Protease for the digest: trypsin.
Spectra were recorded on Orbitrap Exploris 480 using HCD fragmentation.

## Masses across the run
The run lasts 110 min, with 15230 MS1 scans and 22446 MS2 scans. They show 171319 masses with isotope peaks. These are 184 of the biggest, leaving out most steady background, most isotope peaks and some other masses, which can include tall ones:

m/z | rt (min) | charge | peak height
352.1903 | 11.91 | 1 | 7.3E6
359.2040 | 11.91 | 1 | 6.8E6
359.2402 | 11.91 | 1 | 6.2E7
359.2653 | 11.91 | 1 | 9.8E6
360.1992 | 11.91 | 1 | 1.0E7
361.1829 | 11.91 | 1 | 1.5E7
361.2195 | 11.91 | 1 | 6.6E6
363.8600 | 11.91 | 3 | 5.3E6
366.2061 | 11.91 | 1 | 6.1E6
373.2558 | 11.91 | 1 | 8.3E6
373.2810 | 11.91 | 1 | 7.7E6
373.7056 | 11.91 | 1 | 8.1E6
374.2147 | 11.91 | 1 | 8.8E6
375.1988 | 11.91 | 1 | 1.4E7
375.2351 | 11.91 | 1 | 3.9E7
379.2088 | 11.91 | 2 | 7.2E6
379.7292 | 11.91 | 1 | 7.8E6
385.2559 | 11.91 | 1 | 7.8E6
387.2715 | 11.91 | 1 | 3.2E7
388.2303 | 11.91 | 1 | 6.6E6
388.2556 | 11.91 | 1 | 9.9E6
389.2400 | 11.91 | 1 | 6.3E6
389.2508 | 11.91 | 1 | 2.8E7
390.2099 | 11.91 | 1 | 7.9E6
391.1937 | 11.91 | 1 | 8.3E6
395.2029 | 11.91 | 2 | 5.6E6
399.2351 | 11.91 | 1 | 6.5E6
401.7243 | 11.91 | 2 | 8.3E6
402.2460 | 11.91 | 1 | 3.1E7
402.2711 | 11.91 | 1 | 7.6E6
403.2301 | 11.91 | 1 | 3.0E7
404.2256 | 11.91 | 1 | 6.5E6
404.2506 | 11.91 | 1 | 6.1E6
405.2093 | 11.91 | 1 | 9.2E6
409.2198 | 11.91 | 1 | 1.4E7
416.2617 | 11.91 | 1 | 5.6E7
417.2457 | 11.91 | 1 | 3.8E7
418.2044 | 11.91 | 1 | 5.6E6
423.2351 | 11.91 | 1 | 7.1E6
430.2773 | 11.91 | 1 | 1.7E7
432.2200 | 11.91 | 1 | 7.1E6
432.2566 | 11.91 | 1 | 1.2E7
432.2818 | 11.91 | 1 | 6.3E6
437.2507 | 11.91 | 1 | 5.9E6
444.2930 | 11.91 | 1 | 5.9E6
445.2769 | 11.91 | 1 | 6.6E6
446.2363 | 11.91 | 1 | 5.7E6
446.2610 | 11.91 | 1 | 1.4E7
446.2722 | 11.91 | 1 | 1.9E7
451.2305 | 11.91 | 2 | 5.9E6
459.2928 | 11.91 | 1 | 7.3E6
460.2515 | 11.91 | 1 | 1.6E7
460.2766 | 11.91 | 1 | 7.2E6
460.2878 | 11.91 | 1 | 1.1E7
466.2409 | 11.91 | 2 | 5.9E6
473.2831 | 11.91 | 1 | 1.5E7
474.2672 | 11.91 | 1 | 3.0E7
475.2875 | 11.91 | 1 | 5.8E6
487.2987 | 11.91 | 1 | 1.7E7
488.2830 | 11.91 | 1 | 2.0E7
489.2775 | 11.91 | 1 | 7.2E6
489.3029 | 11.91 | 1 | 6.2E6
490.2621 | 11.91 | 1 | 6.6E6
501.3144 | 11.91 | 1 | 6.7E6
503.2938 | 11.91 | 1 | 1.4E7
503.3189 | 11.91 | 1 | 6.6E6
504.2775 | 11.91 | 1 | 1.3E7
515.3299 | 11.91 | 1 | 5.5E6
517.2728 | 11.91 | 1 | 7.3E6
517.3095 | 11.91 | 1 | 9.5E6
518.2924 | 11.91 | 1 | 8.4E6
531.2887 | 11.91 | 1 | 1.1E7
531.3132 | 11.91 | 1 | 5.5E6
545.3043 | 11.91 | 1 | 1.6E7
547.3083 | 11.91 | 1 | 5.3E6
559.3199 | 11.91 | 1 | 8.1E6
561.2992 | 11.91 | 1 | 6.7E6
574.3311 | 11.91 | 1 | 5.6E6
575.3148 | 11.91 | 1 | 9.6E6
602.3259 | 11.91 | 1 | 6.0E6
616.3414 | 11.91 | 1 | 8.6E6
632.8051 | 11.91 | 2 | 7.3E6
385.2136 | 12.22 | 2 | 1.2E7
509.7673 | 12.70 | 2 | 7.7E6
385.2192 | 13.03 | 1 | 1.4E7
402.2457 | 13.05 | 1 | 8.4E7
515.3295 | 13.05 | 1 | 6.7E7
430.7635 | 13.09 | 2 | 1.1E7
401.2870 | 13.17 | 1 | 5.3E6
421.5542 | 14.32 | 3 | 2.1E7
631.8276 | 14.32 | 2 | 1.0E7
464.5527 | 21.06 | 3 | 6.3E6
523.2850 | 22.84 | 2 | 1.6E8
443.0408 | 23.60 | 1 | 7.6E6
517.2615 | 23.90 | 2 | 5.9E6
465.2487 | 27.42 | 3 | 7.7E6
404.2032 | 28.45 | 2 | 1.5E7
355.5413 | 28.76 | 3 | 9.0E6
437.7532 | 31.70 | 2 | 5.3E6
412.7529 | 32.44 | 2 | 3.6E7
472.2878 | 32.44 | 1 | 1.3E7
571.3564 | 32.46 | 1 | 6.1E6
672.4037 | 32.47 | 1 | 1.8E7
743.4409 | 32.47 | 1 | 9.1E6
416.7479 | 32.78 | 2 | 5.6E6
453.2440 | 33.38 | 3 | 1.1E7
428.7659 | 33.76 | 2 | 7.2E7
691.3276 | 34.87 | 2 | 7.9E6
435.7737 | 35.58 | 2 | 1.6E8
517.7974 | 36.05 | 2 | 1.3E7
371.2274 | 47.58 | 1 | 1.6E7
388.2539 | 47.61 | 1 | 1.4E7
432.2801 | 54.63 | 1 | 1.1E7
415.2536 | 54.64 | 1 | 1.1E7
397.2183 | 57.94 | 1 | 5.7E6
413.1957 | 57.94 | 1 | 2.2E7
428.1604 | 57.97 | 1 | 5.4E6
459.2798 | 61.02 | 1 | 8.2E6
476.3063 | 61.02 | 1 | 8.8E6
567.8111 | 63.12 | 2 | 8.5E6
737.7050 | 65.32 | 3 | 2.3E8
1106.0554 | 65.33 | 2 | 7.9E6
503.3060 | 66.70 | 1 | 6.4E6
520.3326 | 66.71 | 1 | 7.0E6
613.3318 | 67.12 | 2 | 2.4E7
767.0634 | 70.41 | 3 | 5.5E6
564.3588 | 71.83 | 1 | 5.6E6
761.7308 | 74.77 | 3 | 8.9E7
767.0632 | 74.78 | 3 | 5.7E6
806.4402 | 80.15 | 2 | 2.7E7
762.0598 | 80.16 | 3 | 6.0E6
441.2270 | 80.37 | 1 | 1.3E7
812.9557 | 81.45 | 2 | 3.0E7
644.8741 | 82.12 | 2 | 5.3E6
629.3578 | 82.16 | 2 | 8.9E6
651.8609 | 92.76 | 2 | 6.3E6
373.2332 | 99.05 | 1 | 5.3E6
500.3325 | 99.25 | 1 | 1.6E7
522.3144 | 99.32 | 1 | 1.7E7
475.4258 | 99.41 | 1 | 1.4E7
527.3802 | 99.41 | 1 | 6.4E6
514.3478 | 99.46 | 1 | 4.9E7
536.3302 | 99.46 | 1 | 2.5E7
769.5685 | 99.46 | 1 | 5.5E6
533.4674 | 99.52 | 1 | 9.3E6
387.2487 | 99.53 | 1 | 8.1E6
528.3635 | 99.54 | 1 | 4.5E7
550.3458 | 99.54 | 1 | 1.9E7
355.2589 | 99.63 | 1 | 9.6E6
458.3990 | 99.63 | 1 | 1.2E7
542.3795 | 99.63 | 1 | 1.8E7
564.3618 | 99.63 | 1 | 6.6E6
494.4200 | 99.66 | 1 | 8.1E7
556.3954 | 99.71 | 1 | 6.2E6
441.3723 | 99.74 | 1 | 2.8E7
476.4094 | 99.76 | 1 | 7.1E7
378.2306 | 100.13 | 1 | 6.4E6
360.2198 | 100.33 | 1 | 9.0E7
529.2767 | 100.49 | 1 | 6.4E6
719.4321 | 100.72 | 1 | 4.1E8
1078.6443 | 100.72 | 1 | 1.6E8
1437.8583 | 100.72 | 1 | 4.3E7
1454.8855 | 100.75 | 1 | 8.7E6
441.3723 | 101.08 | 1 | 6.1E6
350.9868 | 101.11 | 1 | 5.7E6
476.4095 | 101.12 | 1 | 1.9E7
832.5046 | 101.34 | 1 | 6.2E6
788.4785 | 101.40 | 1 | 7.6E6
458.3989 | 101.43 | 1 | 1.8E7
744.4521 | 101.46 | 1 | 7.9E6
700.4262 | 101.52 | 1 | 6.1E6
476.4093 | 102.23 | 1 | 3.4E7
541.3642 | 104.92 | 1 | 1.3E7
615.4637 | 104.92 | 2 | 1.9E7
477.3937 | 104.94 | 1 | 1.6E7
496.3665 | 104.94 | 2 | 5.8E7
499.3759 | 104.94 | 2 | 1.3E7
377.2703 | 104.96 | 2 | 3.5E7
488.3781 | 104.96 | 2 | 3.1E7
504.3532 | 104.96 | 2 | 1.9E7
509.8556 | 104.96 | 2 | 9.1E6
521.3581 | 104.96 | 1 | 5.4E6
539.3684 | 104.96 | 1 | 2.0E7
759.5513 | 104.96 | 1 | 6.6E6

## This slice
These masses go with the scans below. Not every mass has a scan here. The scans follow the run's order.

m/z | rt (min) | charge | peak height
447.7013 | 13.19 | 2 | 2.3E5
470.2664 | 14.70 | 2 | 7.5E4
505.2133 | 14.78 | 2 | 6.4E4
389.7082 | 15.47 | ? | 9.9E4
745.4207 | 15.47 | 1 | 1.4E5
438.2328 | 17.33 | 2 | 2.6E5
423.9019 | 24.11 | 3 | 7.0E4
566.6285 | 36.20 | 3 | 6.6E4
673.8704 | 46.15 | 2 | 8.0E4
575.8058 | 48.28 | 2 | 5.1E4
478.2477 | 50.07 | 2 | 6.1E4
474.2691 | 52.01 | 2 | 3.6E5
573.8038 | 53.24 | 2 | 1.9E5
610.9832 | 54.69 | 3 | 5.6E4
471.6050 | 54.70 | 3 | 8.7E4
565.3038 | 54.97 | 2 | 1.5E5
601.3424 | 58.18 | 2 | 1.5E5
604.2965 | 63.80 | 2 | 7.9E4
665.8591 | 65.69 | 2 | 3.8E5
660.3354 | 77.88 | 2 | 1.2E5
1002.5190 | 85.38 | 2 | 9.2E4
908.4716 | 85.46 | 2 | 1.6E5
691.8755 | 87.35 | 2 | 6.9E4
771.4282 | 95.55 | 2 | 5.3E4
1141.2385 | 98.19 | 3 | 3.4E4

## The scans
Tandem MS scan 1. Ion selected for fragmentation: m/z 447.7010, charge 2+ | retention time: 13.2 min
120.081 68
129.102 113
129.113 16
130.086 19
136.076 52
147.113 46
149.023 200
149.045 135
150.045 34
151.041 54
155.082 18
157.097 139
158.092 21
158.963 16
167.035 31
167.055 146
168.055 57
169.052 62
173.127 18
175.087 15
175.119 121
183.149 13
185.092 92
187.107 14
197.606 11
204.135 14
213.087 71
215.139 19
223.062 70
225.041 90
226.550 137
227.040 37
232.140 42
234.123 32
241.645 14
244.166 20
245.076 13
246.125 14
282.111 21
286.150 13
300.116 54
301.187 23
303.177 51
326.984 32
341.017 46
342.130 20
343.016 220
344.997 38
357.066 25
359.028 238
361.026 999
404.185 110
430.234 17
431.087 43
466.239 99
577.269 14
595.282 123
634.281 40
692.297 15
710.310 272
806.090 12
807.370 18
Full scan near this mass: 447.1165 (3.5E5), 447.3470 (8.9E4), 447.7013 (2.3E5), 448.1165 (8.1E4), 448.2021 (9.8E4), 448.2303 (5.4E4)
Assignment: SPDEYAGR
Assignment confidence: 99%
Ion assignments:
- imm(R), 129.11
- imm(Y), 136.08
- a2, 157.10
- y1-NH3, 158.09
- y1, 175.12
- b2, 185.09
- y2, 232.14
- b3-H2O, 282.11
- y3-NH3, 286.15
- b3, 300.12
- y3, 303.18
- int. PDE, 342.13
- y7++, 404.19
- y4, 466.24
- y5-H2O, 577.27
- y5, 595.28
- y6-H2O, 692.30
- y6, 710.31
- y7, 807.37

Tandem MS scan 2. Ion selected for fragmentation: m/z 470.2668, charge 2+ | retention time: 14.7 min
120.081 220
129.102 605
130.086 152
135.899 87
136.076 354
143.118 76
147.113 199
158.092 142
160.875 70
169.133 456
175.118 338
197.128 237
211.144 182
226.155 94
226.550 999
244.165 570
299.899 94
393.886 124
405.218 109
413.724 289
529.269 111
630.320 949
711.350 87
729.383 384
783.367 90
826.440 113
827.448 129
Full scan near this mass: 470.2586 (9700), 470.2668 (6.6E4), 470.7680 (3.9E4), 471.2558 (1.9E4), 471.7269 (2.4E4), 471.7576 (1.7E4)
Assignment: IPVTGNNPK
Assignment confidence: 95%
Ion assignments:
- y1-H2O, 129.10
- y1-NH3, 130.09
- y1, 147.11
- int. PV-CO, 169.13
- int. PV, 197.13
- b2, 211.14
- y2-H2O, 226.16
- y2, 244.17
- y8++, 413.72
- y5, 529.27
- y6, 630.32
- y7, 729.38
- y8, 826.44

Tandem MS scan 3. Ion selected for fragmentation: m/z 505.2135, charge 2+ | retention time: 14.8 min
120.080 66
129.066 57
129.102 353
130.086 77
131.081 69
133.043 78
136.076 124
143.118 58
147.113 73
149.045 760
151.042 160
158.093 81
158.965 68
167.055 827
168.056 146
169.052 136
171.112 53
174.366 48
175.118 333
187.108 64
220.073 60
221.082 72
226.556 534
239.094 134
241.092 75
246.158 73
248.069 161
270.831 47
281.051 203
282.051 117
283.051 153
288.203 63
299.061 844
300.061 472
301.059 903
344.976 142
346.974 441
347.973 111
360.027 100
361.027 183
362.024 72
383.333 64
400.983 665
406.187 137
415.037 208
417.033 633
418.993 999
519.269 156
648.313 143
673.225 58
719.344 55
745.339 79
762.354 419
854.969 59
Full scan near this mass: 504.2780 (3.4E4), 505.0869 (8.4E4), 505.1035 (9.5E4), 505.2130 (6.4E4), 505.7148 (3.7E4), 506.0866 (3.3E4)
Assignment: SC[Carbamidomethyl]NELC[Carbamidomethyl]AR
Assignment confidence: 90%
Ion assignments:
- imm(C(cam)), 133.04
- y1-NH3, 158.09
- y1, 175.12
- a2, 220.07
- y2, 246.16
- b2, 248.07
- y3, 406.19
- y4, 519.27
- y5, 648.31
- y6-NH3, 745.34
- y6, 762.35

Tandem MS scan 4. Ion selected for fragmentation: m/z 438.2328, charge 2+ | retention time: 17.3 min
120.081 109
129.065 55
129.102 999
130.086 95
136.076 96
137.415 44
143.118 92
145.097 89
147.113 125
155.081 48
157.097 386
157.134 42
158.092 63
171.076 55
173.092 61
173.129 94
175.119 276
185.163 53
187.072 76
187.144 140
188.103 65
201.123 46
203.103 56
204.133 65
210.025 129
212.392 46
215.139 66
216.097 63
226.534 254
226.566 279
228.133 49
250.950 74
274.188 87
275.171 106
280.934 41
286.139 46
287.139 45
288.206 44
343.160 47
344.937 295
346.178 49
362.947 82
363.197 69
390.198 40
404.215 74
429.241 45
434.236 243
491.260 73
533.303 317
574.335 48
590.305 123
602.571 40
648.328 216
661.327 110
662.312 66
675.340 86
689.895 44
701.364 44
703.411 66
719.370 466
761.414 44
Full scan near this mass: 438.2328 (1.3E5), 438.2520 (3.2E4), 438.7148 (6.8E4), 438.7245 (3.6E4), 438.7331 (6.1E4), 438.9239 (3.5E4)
Assignment: GVADVATSR
Assignment confidence: 99%
Ion assignments:
- a2, 129.10
- int. AT-CO, 145.10
- int. AT-H2O, 155.08
- b2, 157.10
- y1-NH3, 158.09
- int. AT, 173.09
- y1, 175.12
- int. AD, 187.07
- b3, 228.13
- int. VAD, 286.14
- b4, 343.16
- y3, 363.20
- y4, 434.24
- y5, 533.30
- y6, 648.33
- y7-H2O, 701.36
- y7, 719.37

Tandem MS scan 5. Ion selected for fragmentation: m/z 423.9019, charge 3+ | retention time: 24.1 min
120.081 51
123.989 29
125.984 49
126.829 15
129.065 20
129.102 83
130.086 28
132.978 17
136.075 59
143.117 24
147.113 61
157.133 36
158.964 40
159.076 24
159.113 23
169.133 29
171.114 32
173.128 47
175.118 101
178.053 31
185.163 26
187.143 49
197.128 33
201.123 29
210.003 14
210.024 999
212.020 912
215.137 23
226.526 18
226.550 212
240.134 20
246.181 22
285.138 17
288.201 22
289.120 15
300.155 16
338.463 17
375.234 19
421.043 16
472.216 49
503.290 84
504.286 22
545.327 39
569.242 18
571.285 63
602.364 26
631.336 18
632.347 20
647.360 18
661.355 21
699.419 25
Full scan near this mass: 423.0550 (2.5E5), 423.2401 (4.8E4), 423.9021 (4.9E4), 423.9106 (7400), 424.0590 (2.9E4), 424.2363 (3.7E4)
Assignment: GREEVPVQISR
Assignment confidence: 85%
Ion assignments:
- y1, 175.12
- y3, 375.23
- b4, 472.22
- y4, 503.29
- b5, 571.29
- y5, 602.36
- y6, 699.42

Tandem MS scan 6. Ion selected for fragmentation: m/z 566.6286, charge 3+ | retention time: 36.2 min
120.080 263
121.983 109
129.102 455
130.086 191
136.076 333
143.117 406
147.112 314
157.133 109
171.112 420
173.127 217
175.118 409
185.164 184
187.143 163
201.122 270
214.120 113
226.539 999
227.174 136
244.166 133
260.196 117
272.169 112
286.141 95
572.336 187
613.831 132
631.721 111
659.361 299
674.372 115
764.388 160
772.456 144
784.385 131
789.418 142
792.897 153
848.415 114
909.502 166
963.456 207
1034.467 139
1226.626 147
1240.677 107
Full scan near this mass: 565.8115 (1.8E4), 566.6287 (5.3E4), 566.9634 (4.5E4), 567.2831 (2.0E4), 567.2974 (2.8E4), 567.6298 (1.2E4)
Assignment: LGDSVTTDHISPAGSIK
Assignment confidence: 99%
Ion assignments:
- y1-H2O, 129.10
- y1-NH3, 130.09
- a2, 143.12
- y1, 147.11
- b2, 171.11
- y2, 260.20
- b3, 286.14
- y6, 572.34
- y12++, 613.83
- y7, 659.36
- y15++, 764.39
- y8, 772.46
- y16-NH3++, 784.39
- y16++, 792.90
- y9, 909.50
- y12, 1226.63

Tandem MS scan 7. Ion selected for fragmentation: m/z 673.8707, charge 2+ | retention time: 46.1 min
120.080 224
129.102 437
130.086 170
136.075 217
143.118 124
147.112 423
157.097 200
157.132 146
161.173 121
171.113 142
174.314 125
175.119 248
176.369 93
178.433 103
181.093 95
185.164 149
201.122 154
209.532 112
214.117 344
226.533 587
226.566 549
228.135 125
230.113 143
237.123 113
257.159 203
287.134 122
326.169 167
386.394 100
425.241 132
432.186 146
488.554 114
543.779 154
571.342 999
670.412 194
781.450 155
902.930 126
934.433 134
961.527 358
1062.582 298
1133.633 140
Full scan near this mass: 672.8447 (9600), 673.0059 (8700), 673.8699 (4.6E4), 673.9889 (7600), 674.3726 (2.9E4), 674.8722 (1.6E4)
Assignment: VGGATYQVPVEVK
Assignment confidence: 99%
Ion assignments:
- a2, 129.10
- y1-NH3, 130.09
- imm(Y), 136.08
- y1, 147.11
- b2, 157.10
- b3, 214.12
- int. QV, 228.14
- int. GAT, 230.11
- int. GGAT, 287.13
- int. PVE, 326.17
- int. VPVE, 425.24
- y5, 571.34
- y6, 670.41
- y7-NH3, 781.45
- y8, 961.53
- y9, 1062.58
- y10, 1133.63

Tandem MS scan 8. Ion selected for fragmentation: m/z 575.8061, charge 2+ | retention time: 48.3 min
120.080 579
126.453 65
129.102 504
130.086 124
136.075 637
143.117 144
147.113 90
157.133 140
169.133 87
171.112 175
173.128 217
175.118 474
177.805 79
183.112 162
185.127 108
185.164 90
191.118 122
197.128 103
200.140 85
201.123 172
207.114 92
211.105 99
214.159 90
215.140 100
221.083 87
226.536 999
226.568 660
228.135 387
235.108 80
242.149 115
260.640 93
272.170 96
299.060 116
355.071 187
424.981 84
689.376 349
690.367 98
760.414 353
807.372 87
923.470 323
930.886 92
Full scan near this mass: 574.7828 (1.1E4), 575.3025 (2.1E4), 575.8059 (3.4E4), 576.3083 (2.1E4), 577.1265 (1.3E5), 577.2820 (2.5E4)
Assignment: unidentified

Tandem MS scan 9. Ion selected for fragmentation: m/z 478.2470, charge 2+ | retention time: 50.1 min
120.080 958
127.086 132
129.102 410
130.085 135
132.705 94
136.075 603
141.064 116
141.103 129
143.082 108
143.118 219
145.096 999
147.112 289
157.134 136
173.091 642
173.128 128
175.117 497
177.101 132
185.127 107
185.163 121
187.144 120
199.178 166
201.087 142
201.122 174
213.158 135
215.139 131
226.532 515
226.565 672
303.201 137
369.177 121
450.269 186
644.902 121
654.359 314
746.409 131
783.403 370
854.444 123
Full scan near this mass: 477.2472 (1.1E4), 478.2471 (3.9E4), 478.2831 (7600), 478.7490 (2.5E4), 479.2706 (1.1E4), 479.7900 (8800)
Assignment: TAEGFFGVK
Assignment confidence: 99%
Ion assignments:
- imm(F), 120.08
- y1-H2O, 129.10
- y1-NH3, 130.09
- a2, 145.10
- y1, 147.11
- b2, 173.09
- int. AE, 201.09
- y3, 303.20
- y4, 450.27
- y6, 654.36
- y7, 783.40
- y8, 854.44

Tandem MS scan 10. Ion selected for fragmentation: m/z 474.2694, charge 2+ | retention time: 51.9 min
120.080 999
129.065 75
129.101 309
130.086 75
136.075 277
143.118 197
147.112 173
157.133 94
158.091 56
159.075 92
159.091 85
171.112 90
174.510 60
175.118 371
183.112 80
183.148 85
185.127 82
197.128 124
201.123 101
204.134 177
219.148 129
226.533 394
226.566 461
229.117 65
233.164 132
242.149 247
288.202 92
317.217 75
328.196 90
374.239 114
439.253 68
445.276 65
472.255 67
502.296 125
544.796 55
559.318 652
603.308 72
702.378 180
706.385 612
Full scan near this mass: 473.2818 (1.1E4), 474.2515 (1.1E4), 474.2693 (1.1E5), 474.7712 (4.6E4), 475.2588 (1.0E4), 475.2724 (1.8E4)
Assignment: AGLFGGAGLGK
Assignment confidence: 99%
Ion assignments:
- imm(F), 120.08
- b2, 129.07
- y1-H2O, 129.10
- y1-NH3, 130.09
- int. GL-CO, 143.12
- y1, 147.11
- int. GL, 171.11
- y2, 204.13
- b3, 242.15
- y3, 317.22
- y4, 374.24
- y5, 445.28
- y6, 502.30
- y7, 559.32
- y8, 706.39

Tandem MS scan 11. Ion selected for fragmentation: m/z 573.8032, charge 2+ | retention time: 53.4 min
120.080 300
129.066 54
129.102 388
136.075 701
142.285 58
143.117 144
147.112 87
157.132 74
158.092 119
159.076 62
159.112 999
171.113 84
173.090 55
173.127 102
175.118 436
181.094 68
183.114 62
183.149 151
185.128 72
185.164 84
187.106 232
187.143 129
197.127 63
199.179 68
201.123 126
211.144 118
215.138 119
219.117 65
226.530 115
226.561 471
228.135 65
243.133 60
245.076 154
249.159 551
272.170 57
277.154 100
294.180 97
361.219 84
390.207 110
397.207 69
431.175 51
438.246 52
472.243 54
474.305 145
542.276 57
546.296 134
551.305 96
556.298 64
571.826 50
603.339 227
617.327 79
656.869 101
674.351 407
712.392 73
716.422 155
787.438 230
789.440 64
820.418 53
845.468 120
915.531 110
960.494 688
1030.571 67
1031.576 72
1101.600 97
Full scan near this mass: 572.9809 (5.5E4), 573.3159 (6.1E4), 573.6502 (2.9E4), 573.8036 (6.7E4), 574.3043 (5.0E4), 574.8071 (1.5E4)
Assignment: SVDELELSVR
Assignment confidence: 99%
Ion assignments:
- y1-NH3, 158.09
- a2, 159.11
- y1, 175.12
- b2, 187.11
- y3, 361.22
- b4, 431.18
- y8-NH3++, 472.24
- y4, 474.31
- y5, 603.34
- y6, 716.42
- y7, 845.47
- y8, 960.49

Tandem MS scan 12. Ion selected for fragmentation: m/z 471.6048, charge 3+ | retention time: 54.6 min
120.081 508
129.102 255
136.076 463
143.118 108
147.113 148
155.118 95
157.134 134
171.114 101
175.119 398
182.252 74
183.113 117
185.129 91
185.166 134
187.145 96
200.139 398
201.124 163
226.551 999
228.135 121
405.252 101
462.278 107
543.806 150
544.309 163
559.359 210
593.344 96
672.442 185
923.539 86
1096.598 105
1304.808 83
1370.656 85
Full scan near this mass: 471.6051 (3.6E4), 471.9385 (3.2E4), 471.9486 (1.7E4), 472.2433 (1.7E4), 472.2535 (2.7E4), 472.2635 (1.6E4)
Assignment: NLVYGGHIISLAR
Assignment confidence: 99%
Ion assignments:
- imm(Y), 136.08
- int. LA-CO, 157.13
- y1, 175.12
- int. IS-H2O, 183.11
- int. LA, 185.13
- a2, 200.14
- int. IS, 201.12
- b2, 228.14
- y7++, 405.25
- y9++, 462.28
- y10++, 543.81
- y10++ isotope, 544.31
- y5, 559.36
- y11++, 593.34
- y6, 672.44
- y9, 923.54

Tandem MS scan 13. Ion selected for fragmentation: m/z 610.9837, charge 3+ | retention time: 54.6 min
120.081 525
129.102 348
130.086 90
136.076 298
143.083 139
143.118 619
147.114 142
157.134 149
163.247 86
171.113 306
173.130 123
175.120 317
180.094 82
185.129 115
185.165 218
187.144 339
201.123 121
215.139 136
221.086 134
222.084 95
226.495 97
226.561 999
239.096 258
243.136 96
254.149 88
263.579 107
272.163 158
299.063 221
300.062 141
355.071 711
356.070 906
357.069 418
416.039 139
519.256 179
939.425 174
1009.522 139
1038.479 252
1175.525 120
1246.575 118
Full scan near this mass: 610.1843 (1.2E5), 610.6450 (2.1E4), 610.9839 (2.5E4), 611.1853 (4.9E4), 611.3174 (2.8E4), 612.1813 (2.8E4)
Assignment: GITISIAHVEYQTENR
Assignment confidence: 99%
Ion assignments:
- imm(Y), 136.08
- a2, 143.12
- b2, 171.11
- y1, 175.12
- b3-H2O, 254.15
- b3, 272.16
- y4, 519.26
- y7, 939.43
- y8, 1038.48
- y9, 1175.53
- y10, 1246.58

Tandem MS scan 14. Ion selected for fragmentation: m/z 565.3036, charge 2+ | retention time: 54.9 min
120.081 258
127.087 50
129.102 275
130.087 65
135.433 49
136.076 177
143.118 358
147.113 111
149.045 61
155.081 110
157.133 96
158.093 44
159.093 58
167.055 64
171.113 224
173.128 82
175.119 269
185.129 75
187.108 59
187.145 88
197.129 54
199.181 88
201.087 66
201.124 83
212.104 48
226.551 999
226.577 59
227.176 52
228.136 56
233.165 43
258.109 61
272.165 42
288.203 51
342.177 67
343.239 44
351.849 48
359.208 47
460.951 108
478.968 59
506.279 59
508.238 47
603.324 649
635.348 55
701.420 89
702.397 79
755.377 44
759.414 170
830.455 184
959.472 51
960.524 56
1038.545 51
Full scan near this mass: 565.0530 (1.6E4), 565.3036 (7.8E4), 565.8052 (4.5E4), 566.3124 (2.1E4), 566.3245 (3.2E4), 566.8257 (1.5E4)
Assignment: GLEAGVPFPSR
Assignment confidence: 99%
Ion assignments:
- imm(F), 120.08
- a2, 143.12
- y1-NH3, 158.09
- b2, 171.11
- y1, 175.12
- int. AGV, 228.14
- int. EAG, 258.11
- a3, 272.17
- y3-NH3, 342.18
- y3, 359.21
- y4, 506.28
- y5, 603.32
- y6, 702.40
- y7, 759.41
- y8, 830.46

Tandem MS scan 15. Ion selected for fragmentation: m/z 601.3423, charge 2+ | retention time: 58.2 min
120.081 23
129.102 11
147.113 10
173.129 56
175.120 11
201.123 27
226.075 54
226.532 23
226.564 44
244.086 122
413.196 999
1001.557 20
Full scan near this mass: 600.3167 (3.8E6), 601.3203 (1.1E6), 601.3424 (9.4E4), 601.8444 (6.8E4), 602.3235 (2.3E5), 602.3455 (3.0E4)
Assignment: SLSAADLGGVAIK
Assignment confidence: 60%
Ion assignments:
- y1-H2O, 129.10
- y1, 147.11
- a2, 173.13
- b2, 201.12
- y11, 1001.56

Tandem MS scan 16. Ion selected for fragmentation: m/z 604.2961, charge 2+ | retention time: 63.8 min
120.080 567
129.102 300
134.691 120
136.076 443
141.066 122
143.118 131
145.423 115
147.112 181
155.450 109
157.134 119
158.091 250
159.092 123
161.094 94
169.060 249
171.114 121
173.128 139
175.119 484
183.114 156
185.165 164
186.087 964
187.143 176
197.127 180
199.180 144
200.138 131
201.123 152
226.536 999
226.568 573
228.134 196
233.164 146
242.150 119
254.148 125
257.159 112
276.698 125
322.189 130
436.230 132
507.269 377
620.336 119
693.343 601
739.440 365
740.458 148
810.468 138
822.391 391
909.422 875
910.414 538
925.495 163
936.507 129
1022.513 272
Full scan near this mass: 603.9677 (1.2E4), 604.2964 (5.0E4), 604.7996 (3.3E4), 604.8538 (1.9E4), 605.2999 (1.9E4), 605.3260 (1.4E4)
Assignment: ANLSEWANFR
Assignment confidence: 99%
Ion assignments:
- imm(F), 120.08
- a2, 158.09
- imm(W), 159.09
- b2-NH3, 169.06
- int. LS-CO, 173.13
- y1, 175.12
- int. LS-H2O, 183.11
- b2, 186.09
- int. NL-CO, 200.14
- int. LS, 201.12
- int. NL, 228.13
- y2, 322.19
- y3, 436.23
- y4, 507.27
- y5, 693.34
- y6, 822.39
- y7, 909.42
- y8, 1022.51

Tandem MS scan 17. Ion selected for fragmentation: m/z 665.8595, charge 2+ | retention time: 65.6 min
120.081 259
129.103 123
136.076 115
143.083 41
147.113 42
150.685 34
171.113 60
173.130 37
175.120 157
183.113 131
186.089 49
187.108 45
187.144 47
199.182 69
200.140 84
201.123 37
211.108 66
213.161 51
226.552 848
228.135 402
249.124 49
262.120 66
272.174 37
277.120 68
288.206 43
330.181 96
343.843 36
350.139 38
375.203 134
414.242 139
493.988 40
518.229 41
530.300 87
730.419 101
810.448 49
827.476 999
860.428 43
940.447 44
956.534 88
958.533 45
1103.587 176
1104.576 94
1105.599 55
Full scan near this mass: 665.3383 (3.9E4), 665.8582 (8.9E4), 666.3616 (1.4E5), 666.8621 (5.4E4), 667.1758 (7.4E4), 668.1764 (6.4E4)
Assignment: LNFEPSLGNAIR
Assignment confidence: 99%
Ion assignments:
- imm(F), 120.08
- int. LG, 171.11
- int. SL-CO, 173.13
- y1, 175.12
- int. SL-H2O, 183.11
- int. NA, 186.09
- a2, 200.14
- int. SL, 201.12
- b2-NH3, 211.11
- b2, 228.14
- int. FE-CO, 249.12
- int. NF, 262.12
- int. FE, 277.12
- y2, 288.21
- b3, 375.20
- y8++, 414.24
- y5, 530.30
- y7, 730.42
- y8-NH3, 810.45
- y8, 827.48
- y10, 1103.59

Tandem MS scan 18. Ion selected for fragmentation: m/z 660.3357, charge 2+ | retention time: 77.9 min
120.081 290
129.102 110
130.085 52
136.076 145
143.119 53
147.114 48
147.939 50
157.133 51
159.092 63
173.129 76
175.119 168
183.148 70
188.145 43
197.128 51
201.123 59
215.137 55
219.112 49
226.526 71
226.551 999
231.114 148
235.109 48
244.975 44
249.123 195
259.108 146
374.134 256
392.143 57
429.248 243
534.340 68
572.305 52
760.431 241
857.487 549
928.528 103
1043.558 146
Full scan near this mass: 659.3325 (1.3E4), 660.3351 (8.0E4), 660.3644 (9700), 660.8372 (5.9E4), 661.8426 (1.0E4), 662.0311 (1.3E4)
Assignment: EFDAPPELVFR
Assignment confidence: 99%
Ion assignments:
- imm(F), 120.08
- y1, 175.12
- a2, 249.12
- b2-H2O, 259.11
- b3-H2O, 374.13
- b3, 392.14
- y7++, 429.25
- y4, 534.34
- y6, 760.43
- y7, 857.49
- y8, 928.53
- y9, 1043.56

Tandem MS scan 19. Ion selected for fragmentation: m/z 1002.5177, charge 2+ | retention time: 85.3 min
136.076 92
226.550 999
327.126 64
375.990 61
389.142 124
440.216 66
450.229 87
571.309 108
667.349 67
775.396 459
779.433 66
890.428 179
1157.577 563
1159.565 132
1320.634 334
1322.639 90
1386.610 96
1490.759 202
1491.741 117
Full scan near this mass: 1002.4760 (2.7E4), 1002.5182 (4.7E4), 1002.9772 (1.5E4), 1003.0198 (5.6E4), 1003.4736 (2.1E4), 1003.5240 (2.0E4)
Assignment: AISELGIYPAVDPLDSTSR
Assignment confidence: 90%
Ion assignments:
- imm(Y), 136.08
- y4, 450.23
- b6, 571.31
- y7, 775.40
- y8, 890.43
- y11, 1157.58
- y12, 1320.63
- y14, 1490.76

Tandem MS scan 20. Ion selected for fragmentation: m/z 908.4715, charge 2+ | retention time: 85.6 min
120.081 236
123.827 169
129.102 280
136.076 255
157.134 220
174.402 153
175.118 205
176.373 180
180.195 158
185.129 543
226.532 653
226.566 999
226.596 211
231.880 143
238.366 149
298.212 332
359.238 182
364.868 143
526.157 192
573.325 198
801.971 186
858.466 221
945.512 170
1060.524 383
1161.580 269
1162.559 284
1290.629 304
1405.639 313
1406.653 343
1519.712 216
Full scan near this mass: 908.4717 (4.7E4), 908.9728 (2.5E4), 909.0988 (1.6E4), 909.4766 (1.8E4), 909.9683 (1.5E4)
Assignment: IAILDETDSGLDVDALR
Assignment confidence: 99%
Ion assignments:
- a2, 157.13
- y1, 175.12
- b2, 185.13
- b3, 298.21
- y3, 359.24
- y5, 573.33
- y8, 858.47
- y9, 945.51
- y10, 1060.52
- y11, 1161.58
- y12, 1290.63
- y13, 1405.64
- y13 isotope, 1406.65

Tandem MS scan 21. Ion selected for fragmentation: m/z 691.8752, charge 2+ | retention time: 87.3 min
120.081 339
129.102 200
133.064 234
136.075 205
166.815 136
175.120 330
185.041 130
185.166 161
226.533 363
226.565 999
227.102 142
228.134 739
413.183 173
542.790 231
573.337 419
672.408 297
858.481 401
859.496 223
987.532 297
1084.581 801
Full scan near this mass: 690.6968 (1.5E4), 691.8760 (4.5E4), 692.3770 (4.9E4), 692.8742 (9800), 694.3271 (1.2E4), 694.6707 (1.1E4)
Assignment: LNAPEWVIDLGR
Assignment confidence: 99%
Ion assignments:
- y1, 175.12
- int. PE, 227.10
- b2, 228.13
- int. PEW, 413.18
- y9++, 542.79
- y5, 573.34
- y6, 672.41
- y7, 858.48
- y8, 987.53
- y9, 1084.58

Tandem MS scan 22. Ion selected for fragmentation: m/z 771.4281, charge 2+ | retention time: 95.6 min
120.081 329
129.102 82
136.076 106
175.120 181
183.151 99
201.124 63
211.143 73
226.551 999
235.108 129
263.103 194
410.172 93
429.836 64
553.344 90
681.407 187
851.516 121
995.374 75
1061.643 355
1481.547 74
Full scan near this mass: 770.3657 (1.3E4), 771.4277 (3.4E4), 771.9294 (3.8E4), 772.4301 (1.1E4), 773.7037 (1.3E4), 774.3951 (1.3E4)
Assignment: DFFAPLAVGAPAPLR
Assignment confidence: 99%
Ion assignments:
- imm(F), 120.08
- y1, 175.12
- int. PL-CO, 183.15
- int. PL, 211.14
- a2, 235.11
- b2, 263.10
- b3, 410.17
- y5, 553.34
- y7, 681.41
- y9, 851.52
- y11, 1061.64

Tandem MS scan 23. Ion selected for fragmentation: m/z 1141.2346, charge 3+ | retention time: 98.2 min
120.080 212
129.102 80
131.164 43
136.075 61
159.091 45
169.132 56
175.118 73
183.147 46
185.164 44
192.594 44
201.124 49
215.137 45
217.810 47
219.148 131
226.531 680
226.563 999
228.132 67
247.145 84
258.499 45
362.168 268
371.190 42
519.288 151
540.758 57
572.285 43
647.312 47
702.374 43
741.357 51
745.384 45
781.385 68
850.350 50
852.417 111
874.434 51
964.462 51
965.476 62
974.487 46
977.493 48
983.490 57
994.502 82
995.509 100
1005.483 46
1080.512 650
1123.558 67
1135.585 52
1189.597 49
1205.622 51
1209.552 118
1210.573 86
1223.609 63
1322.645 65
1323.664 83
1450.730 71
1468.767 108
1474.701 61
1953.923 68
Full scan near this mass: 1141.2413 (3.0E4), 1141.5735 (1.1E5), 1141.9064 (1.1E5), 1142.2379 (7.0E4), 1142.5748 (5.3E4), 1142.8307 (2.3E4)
Assignment: FVDLPGVQQHFTVPVSSFNLEPMAFDGSSIR
Assignment confidence: 90%
Ion assignments:
- imm(F), 120.08
- y1, 175.12
- a2, 219.15
- b2, 247.15
- b3, 362.17
- int. PVSS, 371.19
- y5, 519.29
- y10++, 540.76
- y7, 781.39
- y8, 852.42
- y10, 1080.51
- y11, 1209.55
- y22-H2O++, 1210.57
- y12, 1322.65
- b13-H2O, 1450.73
- b13, 1468.77
- y18, 1953.92

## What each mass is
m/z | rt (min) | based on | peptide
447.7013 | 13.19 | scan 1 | SPDEYAGR
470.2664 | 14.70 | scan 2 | IPVTGNNPK
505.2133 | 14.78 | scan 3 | SC[Carbamidomethyl]NELC[Carbamidomethyl]AR
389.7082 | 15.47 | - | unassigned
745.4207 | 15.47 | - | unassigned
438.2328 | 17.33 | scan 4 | GVADVATSR
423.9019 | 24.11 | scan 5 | GREEVPVQISR
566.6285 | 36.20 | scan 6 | LGDSVTTDHISPAGSIK
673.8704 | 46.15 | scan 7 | VGGATYQVPVEVK
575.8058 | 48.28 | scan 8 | unassigned
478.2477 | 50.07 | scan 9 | TAEGFFGVK
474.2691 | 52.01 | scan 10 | AGLFGGAGLGK
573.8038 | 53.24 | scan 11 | SVDELELSVR
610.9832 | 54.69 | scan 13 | GITISIAHVEYQTENR
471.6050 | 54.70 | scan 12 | NLVYGGHIISLAR
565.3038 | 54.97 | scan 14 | GLEAGVPFPSR
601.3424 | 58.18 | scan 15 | SLSAADLGGVAIK (uncertain)
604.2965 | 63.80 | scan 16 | ANLSEWANFR
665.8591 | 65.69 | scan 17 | LNFEPSLGNAIR
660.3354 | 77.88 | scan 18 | EFDAPPELVFR
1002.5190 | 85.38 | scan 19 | AISELGIYPAVDPLDSTSR
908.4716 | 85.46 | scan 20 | IAILDETDSGLDVDALR
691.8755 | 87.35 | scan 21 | LNAPEWVIDLGR
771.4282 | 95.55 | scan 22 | DFFAPLAVGAPAPLR
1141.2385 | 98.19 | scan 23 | FVDLPGVQQHFTVPVSSFNLEPMAFDGSSIR